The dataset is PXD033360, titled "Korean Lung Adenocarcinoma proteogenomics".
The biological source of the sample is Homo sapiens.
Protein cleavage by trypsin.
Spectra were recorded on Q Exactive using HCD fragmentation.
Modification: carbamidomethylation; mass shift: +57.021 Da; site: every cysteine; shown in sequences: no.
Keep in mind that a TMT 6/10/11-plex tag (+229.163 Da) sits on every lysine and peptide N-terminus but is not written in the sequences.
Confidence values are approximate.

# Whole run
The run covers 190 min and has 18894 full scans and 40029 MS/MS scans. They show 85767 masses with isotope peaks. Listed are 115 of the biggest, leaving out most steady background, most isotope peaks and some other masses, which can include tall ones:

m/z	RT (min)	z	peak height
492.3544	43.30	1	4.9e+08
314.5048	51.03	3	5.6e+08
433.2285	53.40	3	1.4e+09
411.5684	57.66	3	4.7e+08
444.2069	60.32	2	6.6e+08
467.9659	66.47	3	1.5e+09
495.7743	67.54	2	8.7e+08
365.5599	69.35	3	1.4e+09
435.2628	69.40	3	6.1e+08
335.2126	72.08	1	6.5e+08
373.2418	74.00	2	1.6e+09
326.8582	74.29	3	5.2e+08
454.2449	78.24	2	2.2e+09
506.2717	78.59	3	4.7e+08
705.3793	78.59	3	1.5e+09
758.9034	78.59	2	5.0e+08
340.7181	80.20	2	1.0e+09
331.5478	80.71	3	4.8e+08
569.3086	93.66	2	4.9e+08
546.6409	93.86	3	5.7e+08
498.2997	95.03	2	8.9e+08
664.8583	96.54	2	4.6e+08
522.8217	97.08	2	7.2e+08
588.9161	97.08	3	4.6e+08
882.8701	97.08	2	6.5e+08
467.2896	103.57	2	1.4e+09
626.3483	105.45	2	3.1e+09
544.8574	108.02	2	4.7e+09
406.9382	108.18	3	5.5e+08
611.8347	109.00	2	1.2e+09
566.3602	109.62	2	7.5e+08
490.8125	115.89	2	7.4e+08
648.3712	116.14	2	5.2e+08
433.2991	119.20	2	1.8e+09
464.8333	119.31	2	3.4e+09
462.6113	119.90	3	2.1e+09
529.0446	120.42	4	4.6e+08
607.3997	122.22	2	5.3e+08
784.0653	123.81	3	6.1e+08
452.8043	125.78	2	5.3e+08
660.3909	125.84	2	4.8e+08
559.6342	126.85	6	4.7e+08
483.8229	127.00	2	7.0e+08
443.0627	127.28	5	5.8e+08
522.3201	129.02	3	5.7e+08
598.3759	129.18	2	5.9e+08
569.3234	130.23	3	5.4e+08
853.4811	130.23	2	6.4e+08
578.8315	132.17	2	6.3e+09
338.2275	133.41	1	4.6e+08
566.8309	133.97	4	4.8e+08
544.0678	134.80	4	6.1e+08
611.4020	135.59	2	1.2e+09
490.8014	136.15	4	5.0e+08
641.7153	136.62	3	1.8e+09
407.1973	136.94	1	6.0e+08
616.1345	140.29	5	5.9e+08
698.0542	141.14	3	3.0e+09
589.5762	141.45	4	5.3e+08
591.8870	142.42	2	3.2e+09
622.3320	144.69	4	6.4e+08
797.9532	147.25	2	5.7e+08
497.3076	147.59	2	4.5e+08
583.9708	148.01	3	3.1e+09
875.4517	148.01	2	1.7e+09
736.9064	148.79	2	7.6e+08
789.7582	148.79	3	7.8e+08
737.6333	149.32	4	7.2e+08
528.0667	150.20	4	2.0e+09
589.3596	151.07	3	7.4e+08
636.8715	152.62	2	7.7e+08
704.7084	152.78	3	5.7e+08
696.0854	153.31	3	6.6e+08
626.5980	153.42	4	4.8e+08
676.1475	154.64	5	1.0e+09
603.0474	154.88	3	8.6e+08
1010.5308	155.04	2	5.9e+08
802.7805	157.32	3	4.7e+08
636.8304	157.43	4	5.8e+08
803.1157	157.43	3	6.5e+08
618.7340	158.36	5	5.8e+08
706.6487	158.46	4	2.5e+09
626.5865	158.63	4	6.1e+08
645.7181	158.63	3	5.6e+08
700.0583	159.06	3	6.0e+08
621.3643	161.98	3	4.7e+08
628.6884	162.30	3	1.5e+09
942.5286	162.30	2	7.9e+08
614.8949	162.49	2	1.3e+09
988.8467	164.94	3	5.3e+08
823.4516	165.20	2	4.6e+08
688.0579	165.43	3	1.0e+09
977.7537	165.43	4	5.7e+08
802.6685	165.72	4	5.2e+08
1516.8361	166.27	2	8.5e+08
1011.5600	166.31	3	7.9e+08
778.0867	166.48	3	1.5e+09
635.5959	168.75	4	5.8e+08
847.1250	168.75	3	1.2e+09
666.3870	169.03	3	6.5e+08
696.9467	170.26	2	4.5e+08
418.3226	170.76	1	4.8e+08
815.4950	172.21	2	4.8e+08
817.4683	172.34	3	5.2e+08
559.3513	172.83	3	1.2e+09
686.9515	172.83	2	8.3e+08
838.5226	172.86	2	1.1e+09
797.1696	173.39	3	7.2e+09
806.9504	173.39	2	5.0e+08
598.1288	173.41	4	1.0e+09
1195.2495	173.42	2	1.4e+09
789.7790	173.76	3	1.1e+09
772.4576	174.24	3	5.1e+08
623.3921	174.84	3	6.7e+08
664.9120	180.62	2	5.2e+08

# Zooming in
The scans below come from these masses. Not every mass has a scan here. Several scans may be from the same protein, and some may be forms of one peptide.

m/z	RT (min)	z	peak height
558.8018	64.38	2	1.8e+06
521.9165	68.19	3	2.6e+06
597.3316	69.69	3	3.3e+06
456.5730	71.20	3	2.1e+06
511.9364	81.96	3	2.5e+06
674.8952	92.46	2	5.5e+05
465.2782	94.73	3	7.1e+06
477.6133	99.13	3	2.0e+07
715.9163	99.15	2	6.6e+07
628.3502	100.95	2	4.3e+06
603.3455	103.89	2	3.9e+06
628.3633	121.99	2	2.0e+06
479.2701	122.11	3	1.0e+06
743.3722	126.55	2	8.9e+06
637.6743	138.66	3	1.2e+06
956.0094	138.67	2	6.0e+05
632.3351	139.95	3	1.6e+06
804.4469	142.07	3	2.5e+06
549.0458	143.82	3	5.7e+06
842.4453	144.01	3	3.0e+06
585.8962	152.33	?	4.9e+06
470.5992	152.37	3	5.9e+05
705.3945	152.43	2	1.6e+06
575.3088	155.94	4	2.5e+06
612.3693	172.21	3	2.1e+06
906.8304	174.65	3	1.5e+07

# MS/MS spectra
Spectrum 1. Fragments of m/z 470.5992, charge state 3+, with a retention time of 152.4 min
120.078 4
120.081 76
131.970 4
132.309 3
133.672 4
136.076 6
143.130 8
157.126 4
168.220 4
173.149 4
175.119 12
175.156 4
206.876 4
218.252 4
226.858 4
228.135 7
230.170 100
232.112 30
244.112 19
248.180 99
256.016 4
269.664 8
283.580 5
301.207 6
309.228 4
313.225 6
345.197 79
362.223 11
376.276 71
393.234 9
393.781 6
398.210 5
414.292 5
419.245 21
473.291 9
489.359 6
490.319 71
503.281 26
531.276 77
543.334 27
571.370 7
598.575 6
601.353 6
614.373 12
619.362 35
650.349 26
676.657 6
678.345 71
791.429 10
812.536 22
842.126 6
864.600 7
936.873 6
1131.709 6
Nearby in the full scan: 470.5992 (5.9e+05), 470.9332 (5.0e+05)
Possible identities:
* DWFLENK (confident)
Annotation:
230.170: intact tag
345.197: b1
531.276: b2
120.081: immonium F
376.276: y1
490.319: y2
678.345: b3
619.362: y3
503.281: a2
650.349: a3
791.429: b4
473.291: y2-NH3
601.353: y3-H2O

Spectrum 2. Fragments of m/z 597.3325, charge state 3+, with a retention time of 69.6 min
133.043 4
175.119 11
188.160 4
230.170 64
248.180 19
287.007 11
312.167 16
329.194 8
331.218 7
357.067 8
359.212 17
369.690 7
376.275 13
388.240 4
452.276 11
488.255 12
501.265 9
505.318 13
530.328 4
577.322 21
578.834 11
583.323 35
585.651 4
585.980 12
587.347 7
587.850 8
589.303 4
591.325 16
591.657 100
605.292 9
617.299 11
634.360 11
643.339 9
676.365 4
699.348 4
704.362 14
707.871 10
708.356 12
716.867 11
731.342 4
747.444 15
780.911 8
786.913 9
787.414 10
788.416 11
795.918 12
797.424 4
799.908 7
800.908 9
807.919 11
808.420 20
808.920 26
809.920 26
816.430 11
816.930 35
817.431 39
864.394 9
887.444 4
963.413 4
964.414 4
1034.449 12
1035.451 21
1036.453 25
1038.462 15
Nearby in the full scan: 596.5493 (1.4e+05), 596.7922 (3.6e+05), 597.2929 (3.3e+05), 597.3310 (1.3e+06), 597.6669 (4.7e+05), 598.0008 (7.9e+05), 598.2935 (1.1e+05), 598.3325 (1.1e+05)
Possible identities:
* EEENRRLEEK (confident)
Annotation:
591.657: p-NH3³⁺
230.170: intact tag
359.212: b1
591.325: p-H2O³⁺
747.444: y4
376.275: y1
505.318: y2
488.255: b2
617.299: b3
452.276: y5²⁺
578.834: y7-NH3²⁺
634.360: y3
643.339: b8²⁺
587.850: y7²⁺ iso1
587.347: y7²⁺
331.218: a1
887.444: b5
530.328: y6²⁺
699.348: b9-NH3²⁺
731.342: b4
589.303: a3

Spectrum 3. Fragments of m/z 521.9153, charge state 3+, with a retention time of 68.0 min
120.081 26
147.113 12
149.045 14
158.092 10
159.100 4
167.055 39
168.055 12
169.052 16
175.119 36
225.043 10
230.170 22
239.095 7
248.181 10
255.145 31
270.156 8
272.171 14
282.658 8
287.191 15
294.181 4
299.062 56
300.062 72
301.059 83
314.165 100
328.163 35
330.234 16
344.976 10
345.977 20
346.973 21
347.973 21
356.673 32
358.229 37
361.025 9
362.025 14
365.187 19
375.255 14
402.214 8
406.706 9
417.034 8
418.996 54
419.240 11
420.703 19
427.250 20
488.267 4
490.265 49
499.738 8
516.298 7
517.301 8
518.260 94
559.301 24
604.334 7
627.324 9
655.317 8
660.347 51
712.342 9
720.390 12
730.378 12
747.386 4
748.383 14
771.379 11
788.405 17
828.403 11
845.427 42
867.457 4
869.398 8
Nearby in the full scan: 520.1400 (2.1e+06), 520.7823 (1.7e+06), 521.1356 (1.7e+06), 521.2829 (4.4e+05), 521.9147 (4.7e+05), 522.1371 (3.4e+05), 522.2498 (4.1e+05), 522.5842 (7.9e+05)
Possible identities:
* GACHGQTGM(+15.99)FPR (confident)
Annotation:
518.260: b3
660.347: y6-CH4SO
490.265: a3
845.427: y8-CH4SO
358.229: b2
175.119: y1
328.163: b4²⁺
356.673: b5²⁺
255.145: y2-NH3
120.081: immonium F
559.301: y5-CH4SO
230.170: intact tag
420.703: b6²⁺
788.405: y7-CH4SO
330.234: a2
287.191: b1
272.171: y2
419.240: y3
158.092: y1-NH3
712.342: b5
627.324: a4
499.738: b8²⁺
402.214: y3-NH3
655.317: b4

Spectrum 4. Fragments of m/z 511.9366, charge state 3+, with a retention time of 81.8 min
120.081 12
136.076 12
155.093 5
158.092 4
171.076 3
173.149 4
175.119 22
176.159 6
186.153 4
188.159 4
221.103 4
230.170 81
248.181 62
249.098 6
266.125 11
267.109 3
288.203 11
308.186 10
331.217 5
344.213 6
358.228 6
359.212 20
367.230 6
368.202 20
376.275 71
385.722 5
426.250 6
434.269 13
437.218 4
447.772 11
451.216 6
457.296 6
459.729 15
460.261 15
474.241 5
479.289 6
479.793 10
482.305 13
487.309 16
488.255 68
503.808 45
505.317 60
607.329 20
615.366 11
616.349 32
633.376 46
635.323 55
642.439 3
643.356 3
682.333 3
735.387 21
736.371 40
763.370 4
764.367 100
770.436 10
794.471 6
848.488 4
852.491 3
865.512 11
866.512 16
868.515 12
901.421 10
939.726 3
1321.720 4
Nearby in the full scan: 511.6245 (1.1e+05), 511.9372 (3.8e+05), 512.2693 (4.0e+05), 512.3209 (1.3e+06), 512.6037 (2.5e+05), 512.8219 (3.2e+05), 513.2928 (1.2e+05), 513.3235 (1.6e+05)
Possible identities:
* EEFEHQQ(+0.98)K (confident)
Annotation:
764.367: b4
230.170: intact tag
376.275: y1
488.255: b2
505.317: y2
635.323: b3
633.376: y3
736.371: a4
616.349: y3-NH3
607.329: a3
359.212: b1
487.309: y2-H2O
460.261: a2
120.081: immonium F
615.366: y3-H2O
266.125: internal HQ
770.436: y4
901.421: b5
249.098: internal EH-H2O
451.216: b5²⁺
385.722: y4²⁺
331.217: a1
267.109: internal EH

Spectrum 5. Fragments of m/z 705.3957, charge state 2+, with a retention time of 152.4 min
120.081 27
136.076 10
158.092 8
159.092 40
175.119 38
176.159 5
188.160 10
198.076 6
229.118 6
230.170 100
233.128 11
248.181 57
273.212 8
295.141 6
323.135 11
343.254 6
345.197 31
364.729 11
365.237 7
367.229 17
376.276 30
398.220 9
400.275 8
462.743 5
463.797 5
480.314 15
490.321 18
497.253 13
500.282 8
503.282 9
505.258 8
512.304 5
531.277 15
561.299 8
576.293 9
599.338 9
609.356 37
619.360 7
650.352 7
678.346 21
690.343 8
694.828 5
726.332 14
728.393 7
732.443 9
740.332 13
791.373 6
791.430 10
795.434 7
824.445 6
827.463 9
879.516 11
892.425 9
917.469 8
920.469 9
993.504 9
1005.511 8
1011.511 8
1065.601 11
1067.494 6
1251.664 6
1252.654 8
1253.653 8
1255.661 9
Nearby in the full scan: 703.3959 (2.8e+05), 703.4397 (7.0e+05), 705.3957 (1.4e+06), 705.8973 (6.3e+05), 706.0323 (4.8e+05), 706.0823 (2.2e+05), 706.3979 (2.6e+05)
The same neutral mass as scan 1, at another charge and at about the same time. The peaks in common include that scan's b1, b2, b3, b4, y1, y2 and y3.
Possible identities:
* DWFLENK (confident)
Annotation:
230.170: intact tag
159.092: immonium W
345.197: b1
376.276: y1
120.081: immonium F
678.346: b3
490.321: y2
531.277: b2
1065.601: y6
879.516: y5
791.430: b4
503.282: a2
920.469: b5
732.443: y4
619.360: y3
650.352: a3

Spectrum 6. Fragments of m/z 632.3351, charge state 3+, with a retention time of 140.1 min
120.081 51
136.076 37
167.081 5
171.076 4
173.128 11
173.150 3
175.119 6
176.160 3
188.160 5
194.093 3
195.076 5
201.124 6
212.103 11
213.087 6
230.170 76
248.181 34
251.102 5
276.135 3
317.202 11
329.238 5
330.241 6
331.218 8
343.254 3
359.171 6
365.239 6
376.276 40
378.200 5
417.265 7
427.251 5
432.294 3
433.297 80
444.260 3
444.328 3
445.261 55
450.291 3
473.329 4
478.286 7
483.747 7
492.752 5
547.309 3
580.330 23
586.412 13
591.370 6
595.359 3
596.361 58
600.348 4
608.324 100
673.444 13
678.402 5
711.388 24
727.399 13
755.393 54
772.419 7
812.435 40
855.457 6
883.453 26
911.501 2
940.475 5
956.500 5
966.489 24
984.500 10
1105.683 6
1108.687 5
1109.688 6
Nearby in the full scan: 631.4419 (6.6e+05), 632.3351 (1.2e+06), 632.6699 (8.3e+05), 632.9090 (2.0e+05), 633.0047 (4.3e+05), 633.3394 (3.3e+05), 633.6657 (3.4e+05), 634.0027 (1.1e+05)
Possible identities:
* SQYFQTVTDYGK (confident)
Annotation:
608.324: b3
433.297: y2
230.170: intact tag
596.361: y3
445.261: b2
755.393: b4
120.081: immonium F
812.435: y5
376.276: y1
136.076: immonium Y
883.453: b5
711.388: y4
966.489: b6-H2O
580.330: a3
727.399: a4
173.128: internal TV-CO
317.202: b1
984.500: b6
417.265: a2
855.457: a5
201.124: internal TV
956.500: a6
427.251: b2-H2O
276.135: internal FQ
911.501: y6

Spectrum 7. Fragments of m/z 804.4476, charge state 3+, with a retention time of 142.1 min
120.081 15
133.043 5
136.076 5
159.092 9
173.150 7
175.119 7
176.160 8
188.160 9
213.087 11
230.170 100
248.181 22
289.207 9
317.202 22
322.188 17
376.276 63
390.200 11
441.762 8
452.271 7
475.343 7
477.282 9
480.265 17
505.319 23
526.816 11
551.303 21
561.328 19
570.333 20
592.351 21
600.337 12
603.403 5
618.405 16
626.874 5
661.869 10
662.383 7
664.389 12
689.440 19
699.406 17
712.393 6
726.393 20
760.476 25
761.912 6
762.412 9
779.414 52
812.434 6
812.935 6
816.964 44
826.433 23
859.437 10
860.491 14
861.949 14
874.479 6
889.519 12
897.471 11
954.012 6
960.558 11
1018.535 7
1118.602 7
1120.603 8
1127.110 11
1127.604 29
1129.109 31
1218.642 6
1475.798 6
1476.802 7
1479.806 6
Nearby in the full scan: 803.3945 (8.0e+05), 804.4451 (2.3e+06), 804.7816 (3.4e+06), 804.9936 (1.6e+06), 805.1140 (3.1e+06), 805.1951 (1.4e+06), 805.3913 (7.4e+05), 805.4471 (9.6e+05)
Possible identities:
* SYALDGKEEAEAALEK (confident)
Annotation:
230.170: intact tag
376.276: y1
779.414: b5
816.964: y11²⁺
760.476: y5
505.319: y2
826.433: b11²⁺
317.202: b1
551.303: b3
726.393: b9²⁺
689.440: y4
480.265: b2
618.405: y3
861.949: b12²⁺
889.519: y6
664.389: b4
897.471: b13²⁺
960.558: y7
661.869: b8²⁺
762.412: b10²⁺ iso1
289.207: a1
452.271: a2
1018.535: b15²⁺
954.012: b14²⁺
1218.642: y9
761.912: b10²⁺
874.479: y12²⁺
136.076: immonium Y

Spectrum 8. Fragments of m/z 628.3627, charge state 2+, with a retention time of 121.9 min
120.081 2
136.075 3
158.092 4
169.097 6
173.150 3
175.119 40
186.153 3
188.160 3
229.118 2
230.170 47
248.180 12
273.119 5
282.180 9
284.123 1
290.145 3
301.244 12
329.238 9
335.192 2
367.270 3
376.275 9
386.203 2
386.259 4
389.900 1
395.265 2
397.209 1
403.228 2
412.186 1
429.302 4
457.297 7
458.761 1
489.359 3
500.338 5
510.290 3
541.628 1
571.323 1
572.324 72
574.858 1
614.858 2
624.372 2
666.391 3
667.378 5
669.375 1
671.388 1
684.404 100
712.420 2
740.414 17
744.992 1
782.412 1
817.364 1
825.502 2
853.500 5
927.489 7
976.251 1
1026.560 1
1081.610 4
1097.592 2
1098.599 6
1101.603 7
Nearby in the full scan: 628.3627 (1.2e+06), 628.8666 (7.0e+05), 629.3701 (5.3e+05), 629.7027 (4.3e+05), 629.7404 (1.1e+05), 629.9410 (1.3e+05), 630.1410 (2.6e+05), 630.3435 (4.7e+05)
Possible identities:
* VGADPALLDR (confident)
Annotation:
684.404: y6
572.324: b4
230.170: intact tag
175.119: y1
740.414: b6
301.244: a1
329.238: b1
282.180: internal PAL
457.297: b3
927.489: y9
169.097: internal PA
273.119: y2-NH3
853.500: b7
667.378: y6-NH3
158.092: y1-NH3
429.302: a3
1081.610: b9
386.259: b2
510.290: internal PALLD
666.391: y6-H2O
290.145: y2
229.118: internal LD
403.228: y3
386.203: y3-NH3
395.265: internal PALL
825.502: a7
712.420: a6
669.375: b5
397.209: internal DPAL
284.123: internal ADP

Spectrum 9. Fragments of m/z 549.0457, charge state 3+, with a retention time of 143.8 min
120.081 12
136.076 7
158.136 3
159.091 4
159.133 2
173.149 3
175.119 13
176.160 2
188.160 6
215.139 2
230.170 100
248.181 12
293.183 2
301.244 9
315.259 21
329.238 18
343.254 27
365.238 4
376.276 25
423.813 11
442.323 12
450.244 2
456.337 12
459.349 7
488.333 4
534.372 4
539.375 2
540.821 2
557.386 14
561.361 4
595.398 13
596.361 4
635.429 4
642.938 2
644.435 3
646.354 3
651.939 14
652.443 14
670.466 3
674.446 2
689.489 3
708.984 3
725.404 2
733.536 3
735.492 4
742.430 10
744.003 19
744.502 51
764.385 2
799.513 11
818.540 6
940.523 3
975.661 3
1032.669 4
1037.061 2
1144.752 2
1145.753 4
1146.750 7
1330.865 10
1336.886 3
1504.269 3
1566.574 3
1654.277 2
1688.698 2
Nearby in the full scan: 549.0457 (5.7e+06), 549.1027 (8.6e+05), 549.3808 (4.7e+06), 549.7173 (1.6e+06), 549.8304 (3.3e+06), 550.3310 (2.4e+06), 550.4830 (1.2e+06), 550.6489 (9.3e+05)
Possible identities:
* ILTIEIKK (confident)
Annotation:
230.170: intact tag
343.254: b1
376.276: y1
315.259: a1
652.443: y7²⁺ iso1
651.939: y7²⁺
557.386: b3
595.398: y6²⁺
456.337: b2
423.813: y3²⁺
799.513: b5
635.429: b7²⁺
488.333: y4²⁺
670.466: b4
733.536: y2
975.661: y4
539.375: b3-H2O
642.938: y7-H2O²⁺

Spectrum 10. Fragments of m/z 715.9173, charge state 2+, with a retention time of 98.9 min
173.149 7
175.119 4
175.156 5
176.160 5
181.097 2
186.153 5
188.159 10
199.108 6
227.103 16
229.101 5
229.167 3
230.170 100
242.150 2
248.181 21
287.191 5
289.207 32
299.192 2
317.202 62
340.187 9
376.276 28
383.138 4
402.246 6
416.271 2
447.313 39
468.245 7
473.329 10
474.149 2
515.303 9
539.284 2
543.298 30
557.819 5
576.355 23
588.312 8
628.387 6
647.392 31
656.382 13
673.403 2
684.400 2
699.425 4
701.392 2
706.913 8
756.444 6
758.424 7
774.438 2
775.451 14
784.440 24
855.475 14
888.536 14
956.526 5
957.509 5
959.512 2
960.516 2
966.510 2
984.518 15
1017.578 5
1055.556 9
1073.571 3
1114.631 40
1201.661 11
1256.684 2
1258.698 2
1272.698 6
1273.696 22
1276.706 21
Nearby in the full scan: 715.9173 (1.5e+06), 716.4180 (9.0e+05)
Possible identities:
* SPELQAEAK (confident)
Annotation:
230.170: intact tag
317.202: b1
1114.631: y8
447.313: y2
289.207: a1
647.392: y4
543.298: b3
376.276: y1
784.440: b5
576.355: y3
227.103: internal PE
984.518: b7
775.451: y5
888.536: y6
855.475: b6
656.382: b4
340.187: internal PEL
515.303: a3
1055.556: b8
706.913: p-H2O²⁺
468.245: internal PELQ
758.424: y5-NH3
756.444: a5
628.387: a4
199.108: internal PE-CO
557.819: y8²⁺
1017.578: y7
956.526: a7
242.150: internal LQ
539.284: internal PELQA
966.510: b7-H2O

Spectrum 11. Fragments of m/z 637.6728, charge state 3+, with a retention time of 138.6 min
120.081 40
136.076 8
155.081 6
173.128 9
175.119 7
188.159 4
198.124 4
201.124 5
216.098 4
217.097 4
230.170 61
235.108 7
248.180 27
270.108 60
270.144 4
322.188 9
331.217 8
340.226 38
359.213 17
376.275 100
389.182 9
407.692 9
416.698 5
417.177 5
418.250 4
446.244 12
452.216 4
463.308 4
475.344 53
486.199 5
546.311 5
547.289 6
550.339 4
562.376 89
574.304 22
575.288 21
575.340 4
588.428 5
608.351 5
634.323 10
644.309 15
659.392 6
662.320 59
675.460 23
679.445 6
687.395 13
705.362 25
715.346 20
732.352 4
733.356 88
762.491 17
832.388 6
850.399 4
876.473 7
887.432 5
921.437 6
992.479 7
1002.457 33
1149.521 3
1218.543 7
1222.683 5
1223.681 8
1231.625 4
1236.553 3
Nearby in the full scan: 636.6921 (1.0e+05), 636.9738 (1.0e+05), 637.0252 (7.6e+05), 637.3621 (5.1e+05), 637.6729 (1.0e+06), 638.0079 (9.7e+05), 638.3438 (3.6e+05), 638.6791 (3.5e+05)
Possible identities:
* ESESAPGDFSLSVK (confident)
Annotation:
376.275: y1
562.376: y3
733.356: b5
230.170: intact tag
270.108: internal PGD
662.320: b4
475.344: y2
120.081: immonium F
1002.457: b8
705.362: a5
675.460: y4
575.288: b3
715.346: b5-H2O
359.213: b1
762.491: y5
644.309: b4-H2O
446.244: b2
634.323: a4
173.128: internal SL-CO
331.217: a1
235.108: internal FS
1218.543: b10-H2O
547.289: a3
155.081: internal PG
201.124: internal SL
887.432: b7
417.177: internal PGDF
418.250: a2
217.097: internal FS-H2O
1236.553: b10
1149.521: b9

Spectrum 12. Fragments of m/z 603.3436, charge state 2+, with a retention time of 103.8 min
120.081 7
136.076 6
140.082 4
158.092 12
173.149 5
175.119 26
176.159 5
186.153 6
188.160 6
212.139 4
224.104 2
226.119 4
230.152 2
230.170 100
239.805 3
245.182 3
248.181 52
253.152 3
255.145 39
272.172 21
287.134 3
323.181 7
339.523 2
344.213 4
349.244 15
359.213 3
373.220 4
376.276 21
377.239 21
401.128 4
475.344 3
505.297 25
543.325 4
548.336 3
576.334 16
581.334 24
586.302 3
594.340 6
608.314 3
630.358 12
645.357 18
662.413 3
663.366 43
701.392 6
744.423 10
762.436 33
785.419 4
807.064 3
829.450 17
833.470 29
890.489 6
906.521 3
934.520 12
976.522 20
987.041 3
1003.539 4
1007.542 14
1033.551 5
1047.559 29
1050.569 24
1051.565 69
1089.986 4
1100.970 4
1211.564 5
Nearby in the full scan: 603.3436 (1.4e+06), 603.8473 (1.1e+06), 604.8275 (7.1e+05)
Possible identities:
* FQASVATPR (confident)
Annotation:
230.170: intact tag
663.366: b4
255.145: y2-NH3
762.436: b5
833.470: b6
175.119: y1
505.297: b2
272.172: y2
377.239: b1
645.357: b4-H2O
829.450: y8
576.334: b3
349.244: a1
158.092: y1-NH3
934.520: b7
630.358: y6
744.423: b5-H2O
120.081: immonium F
594.340: p-H2O²⁺
701.392: y7
373.220: y3
543.325: y5
906.521: a7
548.336: a3
287.134: internal QAS

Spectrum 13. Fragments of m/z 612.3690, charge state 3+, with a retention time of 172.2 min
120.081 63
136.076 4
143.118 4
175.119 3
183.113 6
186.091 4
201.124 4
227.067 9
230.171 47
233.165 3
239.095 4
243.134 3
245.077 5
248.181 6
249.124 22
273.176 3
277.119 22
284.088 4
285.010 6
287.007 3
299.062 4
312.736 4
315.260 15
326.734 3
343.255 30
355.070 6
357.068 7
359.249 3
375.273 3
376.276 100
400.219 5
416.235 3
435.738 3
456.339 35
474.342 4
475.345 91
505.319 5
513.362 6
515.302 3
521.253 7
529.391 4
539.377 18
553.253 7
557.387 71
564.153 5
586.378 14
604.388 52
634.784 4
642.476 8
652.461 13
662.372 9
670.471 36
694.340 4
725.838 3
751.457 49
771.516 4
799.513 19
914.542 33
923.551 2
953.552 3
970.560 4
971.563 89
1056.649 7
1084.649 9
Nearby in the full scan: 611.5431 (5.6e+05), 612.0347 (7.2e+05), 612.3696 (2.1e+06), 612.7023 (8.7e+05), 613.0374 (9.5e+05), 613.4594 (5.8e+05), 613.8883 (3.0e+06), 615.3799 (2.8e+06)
Possible identities:
* ILTIEDGIFEVK (confident)
Annotation:
376.276: y1
475.345: y2
971.563: b7
557.387: b3
120.081: immonium F
604.388: y3
751.457: y4
230.171: intact tag
670.471: b4
456.339: b2
914.542: b6
343.255: b1
277.119: internal FE
249.124: internal FE-CO
799.513: b5
539.377: b3-H2O
315.260: a1
586.378: y3-H2O
652.461: b4-H2O
227.067: internal ED-H2O
1084.649: b8
642.476: a4
1056.649: a8
245.077: internal ED
771.516: a5
529.391: a3
953.552: b7-H2O
359.249: y1-NH3
243.134: internal IE

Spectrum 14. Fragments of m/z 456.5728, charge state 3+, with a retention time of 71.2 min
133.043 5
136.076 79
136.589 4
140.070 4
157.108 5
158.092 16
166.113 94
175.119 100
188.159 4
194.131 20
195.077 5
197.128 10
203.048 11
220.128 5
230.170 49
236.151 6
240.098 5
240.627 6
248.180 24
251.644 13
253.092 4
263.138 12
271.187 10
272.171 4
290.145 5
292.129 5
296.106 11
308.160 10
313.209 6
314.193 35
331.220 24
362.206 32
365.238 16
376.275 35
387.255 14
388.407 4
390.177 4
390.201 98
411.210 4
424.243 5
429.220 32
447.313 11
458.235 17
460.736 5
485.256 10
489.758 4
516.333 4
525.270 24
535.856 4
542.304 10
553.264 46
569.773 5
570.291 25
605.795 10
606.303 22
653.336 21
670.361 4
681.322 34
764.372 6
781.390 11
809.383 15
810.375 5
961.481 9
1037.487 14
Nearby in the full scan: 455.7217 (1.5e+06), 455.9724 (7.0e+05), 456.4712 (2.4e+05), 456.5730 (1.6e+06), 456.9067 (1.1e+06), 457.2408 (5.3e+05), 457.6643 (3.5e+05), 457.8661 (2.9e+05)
Possible identities:
* CYQQIDRR (confident)
Annotation:
175.119: y1
390.201: b1
166.113: y2²⁺
136.076: immonium Y
230.170: intact tag
553.264: b2
314.193: y2-NH3
681.322: b3
429.220: y3-NH3
362.206: a1
525.270: a2
331.220: y2
158.092: y1-NH3
809.383: b4
1037.487: b6
781.390: a4
542.304: y4-NH3
961.481: y7-NH3
313.209: y2-H2O
157.108: y1-H2O
292.129: internal YQ
133.043: immonium C(cam)
489.758: y7²⁺
670.361: y5-NH3

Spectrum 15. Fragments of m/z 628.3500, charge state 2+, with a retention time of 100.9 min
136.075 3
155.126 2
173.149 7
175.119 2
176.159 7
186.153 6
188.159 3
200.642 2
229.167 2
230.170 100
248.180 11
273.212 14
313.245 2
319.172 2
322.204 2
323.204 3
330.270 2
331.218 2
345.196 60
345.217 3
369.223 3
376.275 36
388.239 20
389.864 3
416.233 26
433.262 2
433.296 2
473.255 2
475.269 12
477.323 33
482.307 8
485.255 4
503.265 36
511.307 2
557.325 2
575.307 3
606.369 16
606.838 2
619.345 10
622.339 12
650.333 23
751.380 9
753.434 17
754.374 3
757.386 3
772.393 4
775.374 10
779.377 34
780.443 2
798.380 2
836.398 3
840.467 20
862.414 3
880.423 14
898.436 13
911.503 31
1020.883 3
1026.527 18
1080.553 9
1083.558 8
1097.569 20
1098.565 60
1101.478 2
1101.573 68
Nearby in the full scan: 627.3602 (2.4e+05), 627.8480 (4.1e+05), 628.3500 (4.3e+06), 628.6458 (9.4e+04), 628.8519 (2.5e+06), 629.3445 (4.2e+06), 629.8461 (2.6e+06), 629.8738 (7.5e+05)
Possible identities:
* DASFETK (confident)
Annotation:
230.170: intact tag
345.196: b1
376.275: y1
503.265: b3
779.377: b5
477.323: y2
911.503: y6
416.233: b2
650.333: b4
388.239: a2
840.467: y5
753.434: y4
606.369: y3
880.423: b6
475.269: a3
622.339: a4
619.345: p-H2O²⁺
751.380: a5
485.255: b3-H2O
862.414: b6-H2O

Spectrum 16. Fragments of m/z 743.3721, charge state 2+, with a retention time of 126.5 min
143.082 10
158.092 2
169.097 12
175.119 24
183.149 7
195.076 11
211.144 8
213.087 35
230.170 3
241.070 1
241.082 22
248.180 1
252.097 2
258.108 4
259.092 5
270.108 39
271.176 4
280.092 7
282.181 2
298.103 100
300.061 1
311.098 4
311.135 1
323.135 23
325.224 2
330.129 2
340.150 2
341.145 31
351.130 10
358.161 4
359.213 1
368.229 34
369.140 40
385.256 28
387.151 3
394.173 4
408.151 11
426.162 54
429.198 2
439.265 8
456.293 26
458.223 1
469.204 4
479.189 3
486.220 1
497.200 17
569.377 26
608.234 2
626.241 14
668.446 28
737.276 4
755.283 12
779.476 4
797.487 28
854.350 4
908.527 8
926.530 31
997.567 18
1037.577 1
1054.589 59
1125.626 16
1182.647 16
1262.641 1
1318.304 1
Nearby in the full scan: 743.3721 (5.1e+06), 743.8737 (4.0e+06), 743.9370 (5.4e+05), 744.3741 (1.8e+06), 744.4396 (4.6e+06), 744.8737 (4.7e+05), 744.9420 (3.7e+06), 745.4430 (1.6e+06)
Possible identities: unidentified

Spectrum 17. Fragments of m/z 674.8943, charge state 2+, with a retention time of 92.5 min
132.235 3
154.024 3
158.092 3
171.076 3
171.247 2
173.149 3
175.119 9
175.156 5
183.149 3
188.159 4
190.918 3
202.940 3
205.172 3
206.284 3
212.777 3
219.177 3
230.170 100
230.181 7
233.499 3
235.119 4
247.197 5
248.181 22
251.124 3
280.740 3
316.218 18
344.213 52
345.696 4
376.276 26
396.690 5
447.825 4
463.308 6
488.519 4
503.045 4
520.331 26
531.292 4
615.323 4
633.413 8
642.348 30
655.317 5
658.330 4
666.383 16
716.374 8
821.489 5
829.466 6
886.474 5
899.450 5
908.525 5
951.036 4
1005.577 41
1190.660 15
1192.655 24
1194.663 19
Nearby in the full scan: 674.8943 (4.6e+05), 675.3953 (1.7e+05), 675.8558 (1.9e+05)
Possible identities:
* NPSSTLGSK (confident)
Annotation:
230.170: intact tag
344.213: b1
1005.577: y8
376.276: y1
520.331: y3
316.218: a1
666.383: p-NH3²⁺
633.413: y4
716.374: b5
463.308: y2
829.466: b6
821.489: y6
908.525: y7
886.474: b7
615.323: b4

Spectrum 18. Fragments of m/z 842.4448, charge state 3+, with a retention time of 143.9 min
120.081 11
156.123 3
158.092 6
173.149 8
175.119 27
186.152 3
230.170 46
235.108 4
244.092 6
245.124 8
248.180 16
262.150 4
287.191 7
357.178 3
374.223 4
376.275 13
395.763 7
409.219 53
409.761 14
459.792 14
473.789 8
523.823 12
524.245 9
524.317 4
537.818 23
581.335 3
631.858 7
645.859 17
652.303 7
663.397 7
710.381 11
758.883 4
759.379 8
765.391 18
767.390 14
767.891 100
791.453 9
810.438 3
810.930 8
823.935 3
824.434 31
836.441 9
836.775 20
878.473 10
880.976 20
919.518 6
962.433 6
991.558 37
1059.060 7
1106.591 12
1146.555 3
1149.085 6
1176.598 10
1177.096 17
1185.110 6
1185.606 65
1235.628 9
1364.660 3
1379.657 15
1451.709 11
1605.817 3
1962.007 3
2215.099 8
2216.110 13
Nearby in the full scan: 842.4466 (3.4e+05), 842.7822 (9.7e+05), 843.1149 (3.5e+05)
Possible identities:
* GSSKQQSEEDLLLQDFSR (confident)
Annotation:
767.891: b10²⁺
409.219: y3
230.170: intact tag
991.558: y8
824.434: b11²⁺
175.119: y1
537.818: b6²⁺
880.976: b12²⁺
836.775: p-NH3³⁺
765.391: y6
645.859: b8²⁺
409.761: b4²⁺
1106.591: y9
1451.709: y12
120.081: immonium F
710.381: b9²⁺
878.473: y7
524.245: y4
1235.628: y10
836.441: p-H2O³⁺
759.379: b10-NH3²⁺
473.789: b5²⁺
245.124: y2-NH3
287.191: b1
1059.060: b15²⁺
652.303: y5
158.092: y1-NH3
244.092: internal QD
758.883: b10-H2O²⁺
262.150: y2
374.223: b2
235.108: internal FS
1364.660: y11
581.335: b7²⁺
357.178: internal LQD

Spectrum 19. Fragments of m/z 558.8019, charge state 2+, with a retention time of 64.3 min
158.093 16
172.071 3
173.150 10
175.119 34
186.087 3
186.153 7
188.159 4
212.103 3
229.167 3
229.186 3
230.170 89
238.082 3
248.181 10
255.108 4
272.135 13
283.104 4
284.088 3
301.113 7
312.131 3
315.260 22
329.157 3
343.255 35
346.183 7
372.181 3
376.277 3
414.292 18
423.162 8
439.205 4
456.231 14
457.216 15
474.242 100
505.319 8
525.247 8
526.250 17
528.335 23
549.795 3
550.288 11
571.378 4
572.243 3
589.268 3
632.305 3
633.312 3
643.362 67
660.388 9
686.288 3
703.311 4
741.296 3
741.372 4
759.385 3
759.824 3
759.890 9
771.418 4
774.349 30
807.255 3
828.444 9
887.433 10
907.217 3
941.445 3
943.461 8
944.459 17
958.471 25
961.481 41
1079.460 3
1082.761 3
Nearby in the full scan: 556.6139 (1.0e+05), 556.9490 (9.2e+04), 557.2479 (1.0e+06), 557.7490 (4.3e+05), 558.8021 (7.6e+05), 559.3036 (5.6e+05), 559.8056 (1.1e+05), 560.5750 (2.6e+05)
Possible identities:
* IANDQGNR (leaning)
* LANDQGNR (doubtful)
Annotation (first sequence):
474.242: y4
230.170: intact tag
643.362: b4
343.255: b1
175.119: y1
774.349: y7
528.335: b3
315.260: a1
414.292: b2
158.093: y1-NH3
457.216: y4-NH3
456.231: y4-H2O
272.135: y2-NH3
550.288: p-NH3²⁺
828.444: b6
346.183: y3
301.113: internal AND
703.311: y6
771.418: b5
686.288: y6-NH3
589.268: y5
329.157: y3-NH3
186.087: internal AN
572.243: y5-NH3
549.795: p-H2O²⁺
172.071: internal GN

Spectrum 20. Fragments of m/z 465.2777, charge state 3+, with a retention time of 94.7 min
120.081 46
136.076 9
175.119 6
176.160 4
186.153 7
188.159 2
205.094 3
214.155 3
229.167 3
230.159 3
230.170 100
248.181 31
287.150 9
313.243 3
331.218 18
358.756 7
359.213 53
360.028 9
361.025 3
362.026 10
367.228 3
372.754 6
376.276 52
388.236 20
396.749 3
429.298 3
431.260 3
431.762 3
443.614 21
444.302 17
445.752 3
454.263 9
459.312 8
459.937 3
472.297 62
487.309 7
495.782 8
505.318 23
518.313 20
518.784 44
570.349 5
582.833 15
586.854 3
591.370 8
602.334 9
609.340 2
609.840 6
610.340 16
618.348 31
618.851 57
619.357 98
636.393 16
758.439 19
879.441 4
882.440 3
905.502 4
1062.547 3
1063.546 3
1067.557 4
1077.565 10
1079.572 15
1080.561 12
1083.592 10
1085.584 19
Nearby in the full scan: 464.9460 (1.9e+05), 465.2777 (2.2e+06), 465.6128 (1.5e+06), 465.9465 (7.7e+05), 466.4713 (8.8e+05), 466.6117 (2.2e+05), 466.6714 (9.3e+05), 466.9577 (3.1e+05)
Possible identities:
* EIFRNEK (confident)
Annotation:
230.170: intact tag
472.297: b2
359.213: b1
376.276: y1
120.081: immonium F
505.318: y2
518.313: y6²⁺
388.236: b4²⁺
758.439: b4-NH3
331.218: a1
444.302: a2
602.334: y3-NH3
591.370: a3
487.309: y2-H2O
905.502: y5-NH3

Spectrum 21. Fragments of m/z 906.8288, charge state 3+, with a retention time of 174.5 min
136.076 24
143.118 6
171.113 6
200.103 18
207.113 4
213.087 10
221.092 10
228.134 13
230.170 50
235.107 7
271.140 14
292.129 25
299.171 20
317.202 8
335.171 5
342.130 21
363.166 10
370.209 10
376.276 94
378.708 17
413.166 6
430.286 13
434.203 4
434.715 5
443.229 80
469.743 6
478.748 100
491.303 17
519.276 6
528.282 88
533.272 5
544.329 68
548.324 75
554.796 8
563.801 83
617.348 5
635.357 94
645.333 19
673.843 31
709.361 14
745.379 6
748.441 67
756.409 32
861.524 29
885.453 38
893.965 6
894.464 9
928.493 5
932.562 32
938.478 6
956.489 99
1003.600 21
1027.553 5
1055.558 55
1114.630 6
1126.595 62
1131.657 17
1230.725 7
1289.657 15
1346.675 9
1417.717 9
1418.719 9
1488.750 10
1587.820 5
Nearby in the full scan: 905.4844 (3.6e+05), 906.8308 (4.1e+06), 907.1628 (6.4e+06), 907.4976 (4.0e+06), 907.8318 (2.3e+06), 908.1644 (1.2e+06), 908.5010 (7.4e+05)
Possible identities:
* SINPDEAVAYGAAVQAAILSGDK (confident)
Annotation:
956.489: b7
376.276: y1
635.357: y4
548.324: y3
544.329: b3
748.441: y5
1126.595: b9
1055.558: b8
230.170: intact tag
885.453: b6
756.409: b5
932.562: y7
861.524: y6
292.129: internal AYG
136.076: immonium Y
1003.600: y8
342.130: internal PDE
299.171: internal AVQ
200.103: internal QA
1131.657: y9
491.303: y2
1289.657: b10
271.140: internal QAA
430.286: b2
228.134: internal IN
221.092: internal YG
1488.750: b13
370.209: internal AAVQ
363.166: internal AYGA
213.087: internal PD
1418.719: b12 iso1
1417.717: b12
1346.675: b11
317.202: b1
235.107: internal AY
1230.725: y10
1114.630: y9-NH3
938.478: b7-H2O
413.166: internal PDEA
143.118: internal AV-CO
171.113: internal AV
928.493: a7
617.348: y4-H2O
1587.820: b14
207.113: internal AY-CO

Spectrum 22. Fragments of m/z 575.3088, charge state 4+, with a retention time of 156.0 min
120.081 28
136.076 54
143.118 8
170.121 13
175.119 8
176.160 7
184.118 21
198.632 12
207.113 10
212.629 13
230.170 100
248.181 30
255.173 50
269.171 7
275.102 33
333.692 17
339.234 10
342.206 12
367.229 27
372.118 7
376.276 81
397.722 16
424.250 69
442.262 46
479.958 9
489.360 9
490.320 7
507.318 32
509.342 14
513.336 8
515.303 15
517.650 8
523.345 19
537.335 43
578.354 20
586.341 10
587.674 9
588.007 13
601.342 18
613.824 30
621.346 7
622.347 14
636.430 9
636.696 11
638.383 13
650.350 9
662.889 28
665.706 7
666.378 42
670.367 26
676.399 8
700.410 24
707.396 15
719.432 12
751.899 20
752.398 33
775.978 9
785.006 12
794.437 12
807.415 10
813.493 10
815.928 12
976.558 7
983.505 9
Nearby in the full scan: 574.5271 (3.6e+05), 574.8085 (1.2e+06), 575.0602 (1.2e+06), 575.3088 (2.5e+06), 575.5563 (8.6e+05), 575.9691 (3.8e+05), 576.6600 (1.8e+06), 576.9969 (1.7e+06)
Possible identities:
* HGLEQYLSRFEEAMK with an M+2 precursor (confident)
Annotation:
230.170: intact tag
376.276: y1
424.250: b2
136.076: immonium Y
537.335: b3
666.378: b4
752.398: y10²⁺ iso1
507.318: y2
613.824: y8²⁺
120.081: immonium F
367.229: b1
670.367: y9²⁺
184.118: b1²⁺
578.354: y3
751.899: y10²⁺
333.692: b4²⁺
397.722: b5²⁺
707.396: y4
509.342: a3
212.629: b2²⁺
638.383: a4
794.437: b5
815.928: y11²⁺
807.415: y11-NH3²⁺
339.234: a1
983.505: y6
269.171: b3²⁺

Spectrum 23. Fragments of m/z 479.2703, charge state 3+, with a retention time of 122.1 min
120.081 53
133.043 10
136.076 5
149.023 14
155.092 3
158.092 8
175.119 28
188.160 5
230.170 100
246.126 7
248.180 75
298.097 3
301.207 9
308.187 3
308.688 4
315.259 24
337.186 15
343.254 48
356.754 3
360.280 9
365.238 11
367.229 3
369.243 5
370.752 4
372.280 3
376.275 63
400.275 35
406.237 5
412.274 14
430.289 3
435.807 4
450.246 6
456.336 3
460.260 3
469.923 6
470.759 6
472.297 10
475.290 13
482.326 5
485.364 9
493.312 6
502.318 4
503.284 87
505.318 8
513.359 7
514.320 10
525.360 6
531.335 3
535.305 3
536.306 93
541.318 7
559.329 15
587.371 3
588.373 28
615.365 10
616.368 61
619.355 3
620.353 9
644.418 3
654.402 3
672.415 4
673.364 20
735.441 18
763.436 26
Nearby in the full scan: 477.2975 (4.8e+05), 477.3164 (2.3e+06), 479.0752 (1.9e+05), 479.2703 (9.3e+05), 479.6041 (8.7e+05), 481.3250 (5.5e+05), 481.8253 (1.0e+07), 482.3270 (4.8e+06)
Possible identities:
* ICLFHCK (confident)
Annotation:
230.170: intact tag
536.306: y2
503.284: b2
376.275: y1
616.368: b3
120.081: immonium F
343.254: b1
588.373: a3
763.436: b4
315.259: a1
673.364: y3
735.441: a4
337.186: y3²⁺
475.290: a2
133.043: immonium C(cam)
298.097: internal HC

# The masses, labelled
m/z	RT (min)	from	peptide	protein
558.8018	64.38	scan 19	IANDQGNR (I or L uncertain)	HSPA8 (or a close relative)
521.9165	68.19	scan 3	GACHGQTGM(+15.99)FPR	GRB2
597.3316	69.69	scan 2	EEENRRLEEK	DBNL
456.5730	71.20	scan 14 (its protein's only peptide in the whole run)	CYQQIDRR	BNIP2 (rests on one peptide)
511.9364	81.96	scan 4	EEFEHQQ(+0.98)K	HSPA8
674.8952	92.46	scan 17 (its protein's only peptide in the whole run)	NPSSTLGSK	DCUN1D3 (rests on one peptide)
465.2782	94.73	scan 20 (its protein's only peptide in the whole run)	EIFRNEK	POLR1C (rests on one peptide)
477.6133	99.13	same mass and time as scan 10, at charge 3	SPELQAEAK	APOA2
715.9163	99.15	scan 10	SPELQAEAK	APOA2
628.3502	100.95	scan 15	DASFETK	DSTN
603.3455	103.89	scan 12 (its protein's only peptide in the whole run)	FQASVATPR	MBL2 (rests on one peptide)
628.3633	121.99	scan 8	VGADPALLDR	NFKB2
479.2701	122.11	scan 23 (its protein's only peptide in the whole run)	ICLFHCK	TDRD7 (rests on one peptide)
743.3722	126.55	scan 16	unknown	-
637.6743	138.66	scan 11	ESESAPGDFSLSVK	GRB2
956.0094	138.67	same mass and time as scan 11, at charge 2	ESESAPGDFSLSVK	GRB2
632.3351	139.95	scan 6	SQYFQTVTDYGK	APOA2
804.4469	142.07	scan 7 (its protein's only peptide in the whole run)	SYALDGKEEAEAALEK	RMDN3 (rests on one peptide)
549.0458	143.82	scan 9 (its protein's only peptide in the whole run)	ILTIEIKK	DNAJB4 (rests on one peptide)
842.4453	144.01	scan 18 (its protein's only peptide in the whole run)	GSSKQQSEEDLLLQDFSR	SSR3 (rests on one peptide)
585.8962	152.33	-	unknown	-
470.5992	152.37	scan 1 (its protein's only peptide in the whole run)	DWFLENK	METTL2A (or a close relative) (rests on one peptide)
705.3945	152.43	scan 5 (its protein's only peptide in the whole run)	DWFLENK	METTL2A (or a close relative) (rests on one peptide)
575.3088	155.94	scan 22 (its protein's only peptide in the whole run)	HGLEQYLSRFEEAMK with an M+2 precursor	CAMLG (rests on one peptide)
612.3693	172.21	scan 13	ILTIEDGIFEVK	HSPA8 (or a close relative)
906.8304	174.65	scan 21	SINPDEAVAYGAAVQAAILSGDK	HSPA8

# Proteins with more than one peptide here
- Scans 3 and 11: 2 peptides of Growth factor receptor-bound protein 2 (GRB2, P62993). These scans cover residues 87-100 and 196-207 of its 217 residues.
- Scans 4, 13, 19 and 21: 4 peptides of Heat shock cognate 71 kDa protein (HSPA8, P11142). These scans cover residues 29-36, 209-220, 362-384 and 590-597 of its 646 residues. 2 of the peptides could also come from a close relative.
- Scans 6 and 10: 2 peptides of Apolipoprotein A-II (APOA2, P02652). These scans cover residues 35-46 and 54-62 of its 100 residues.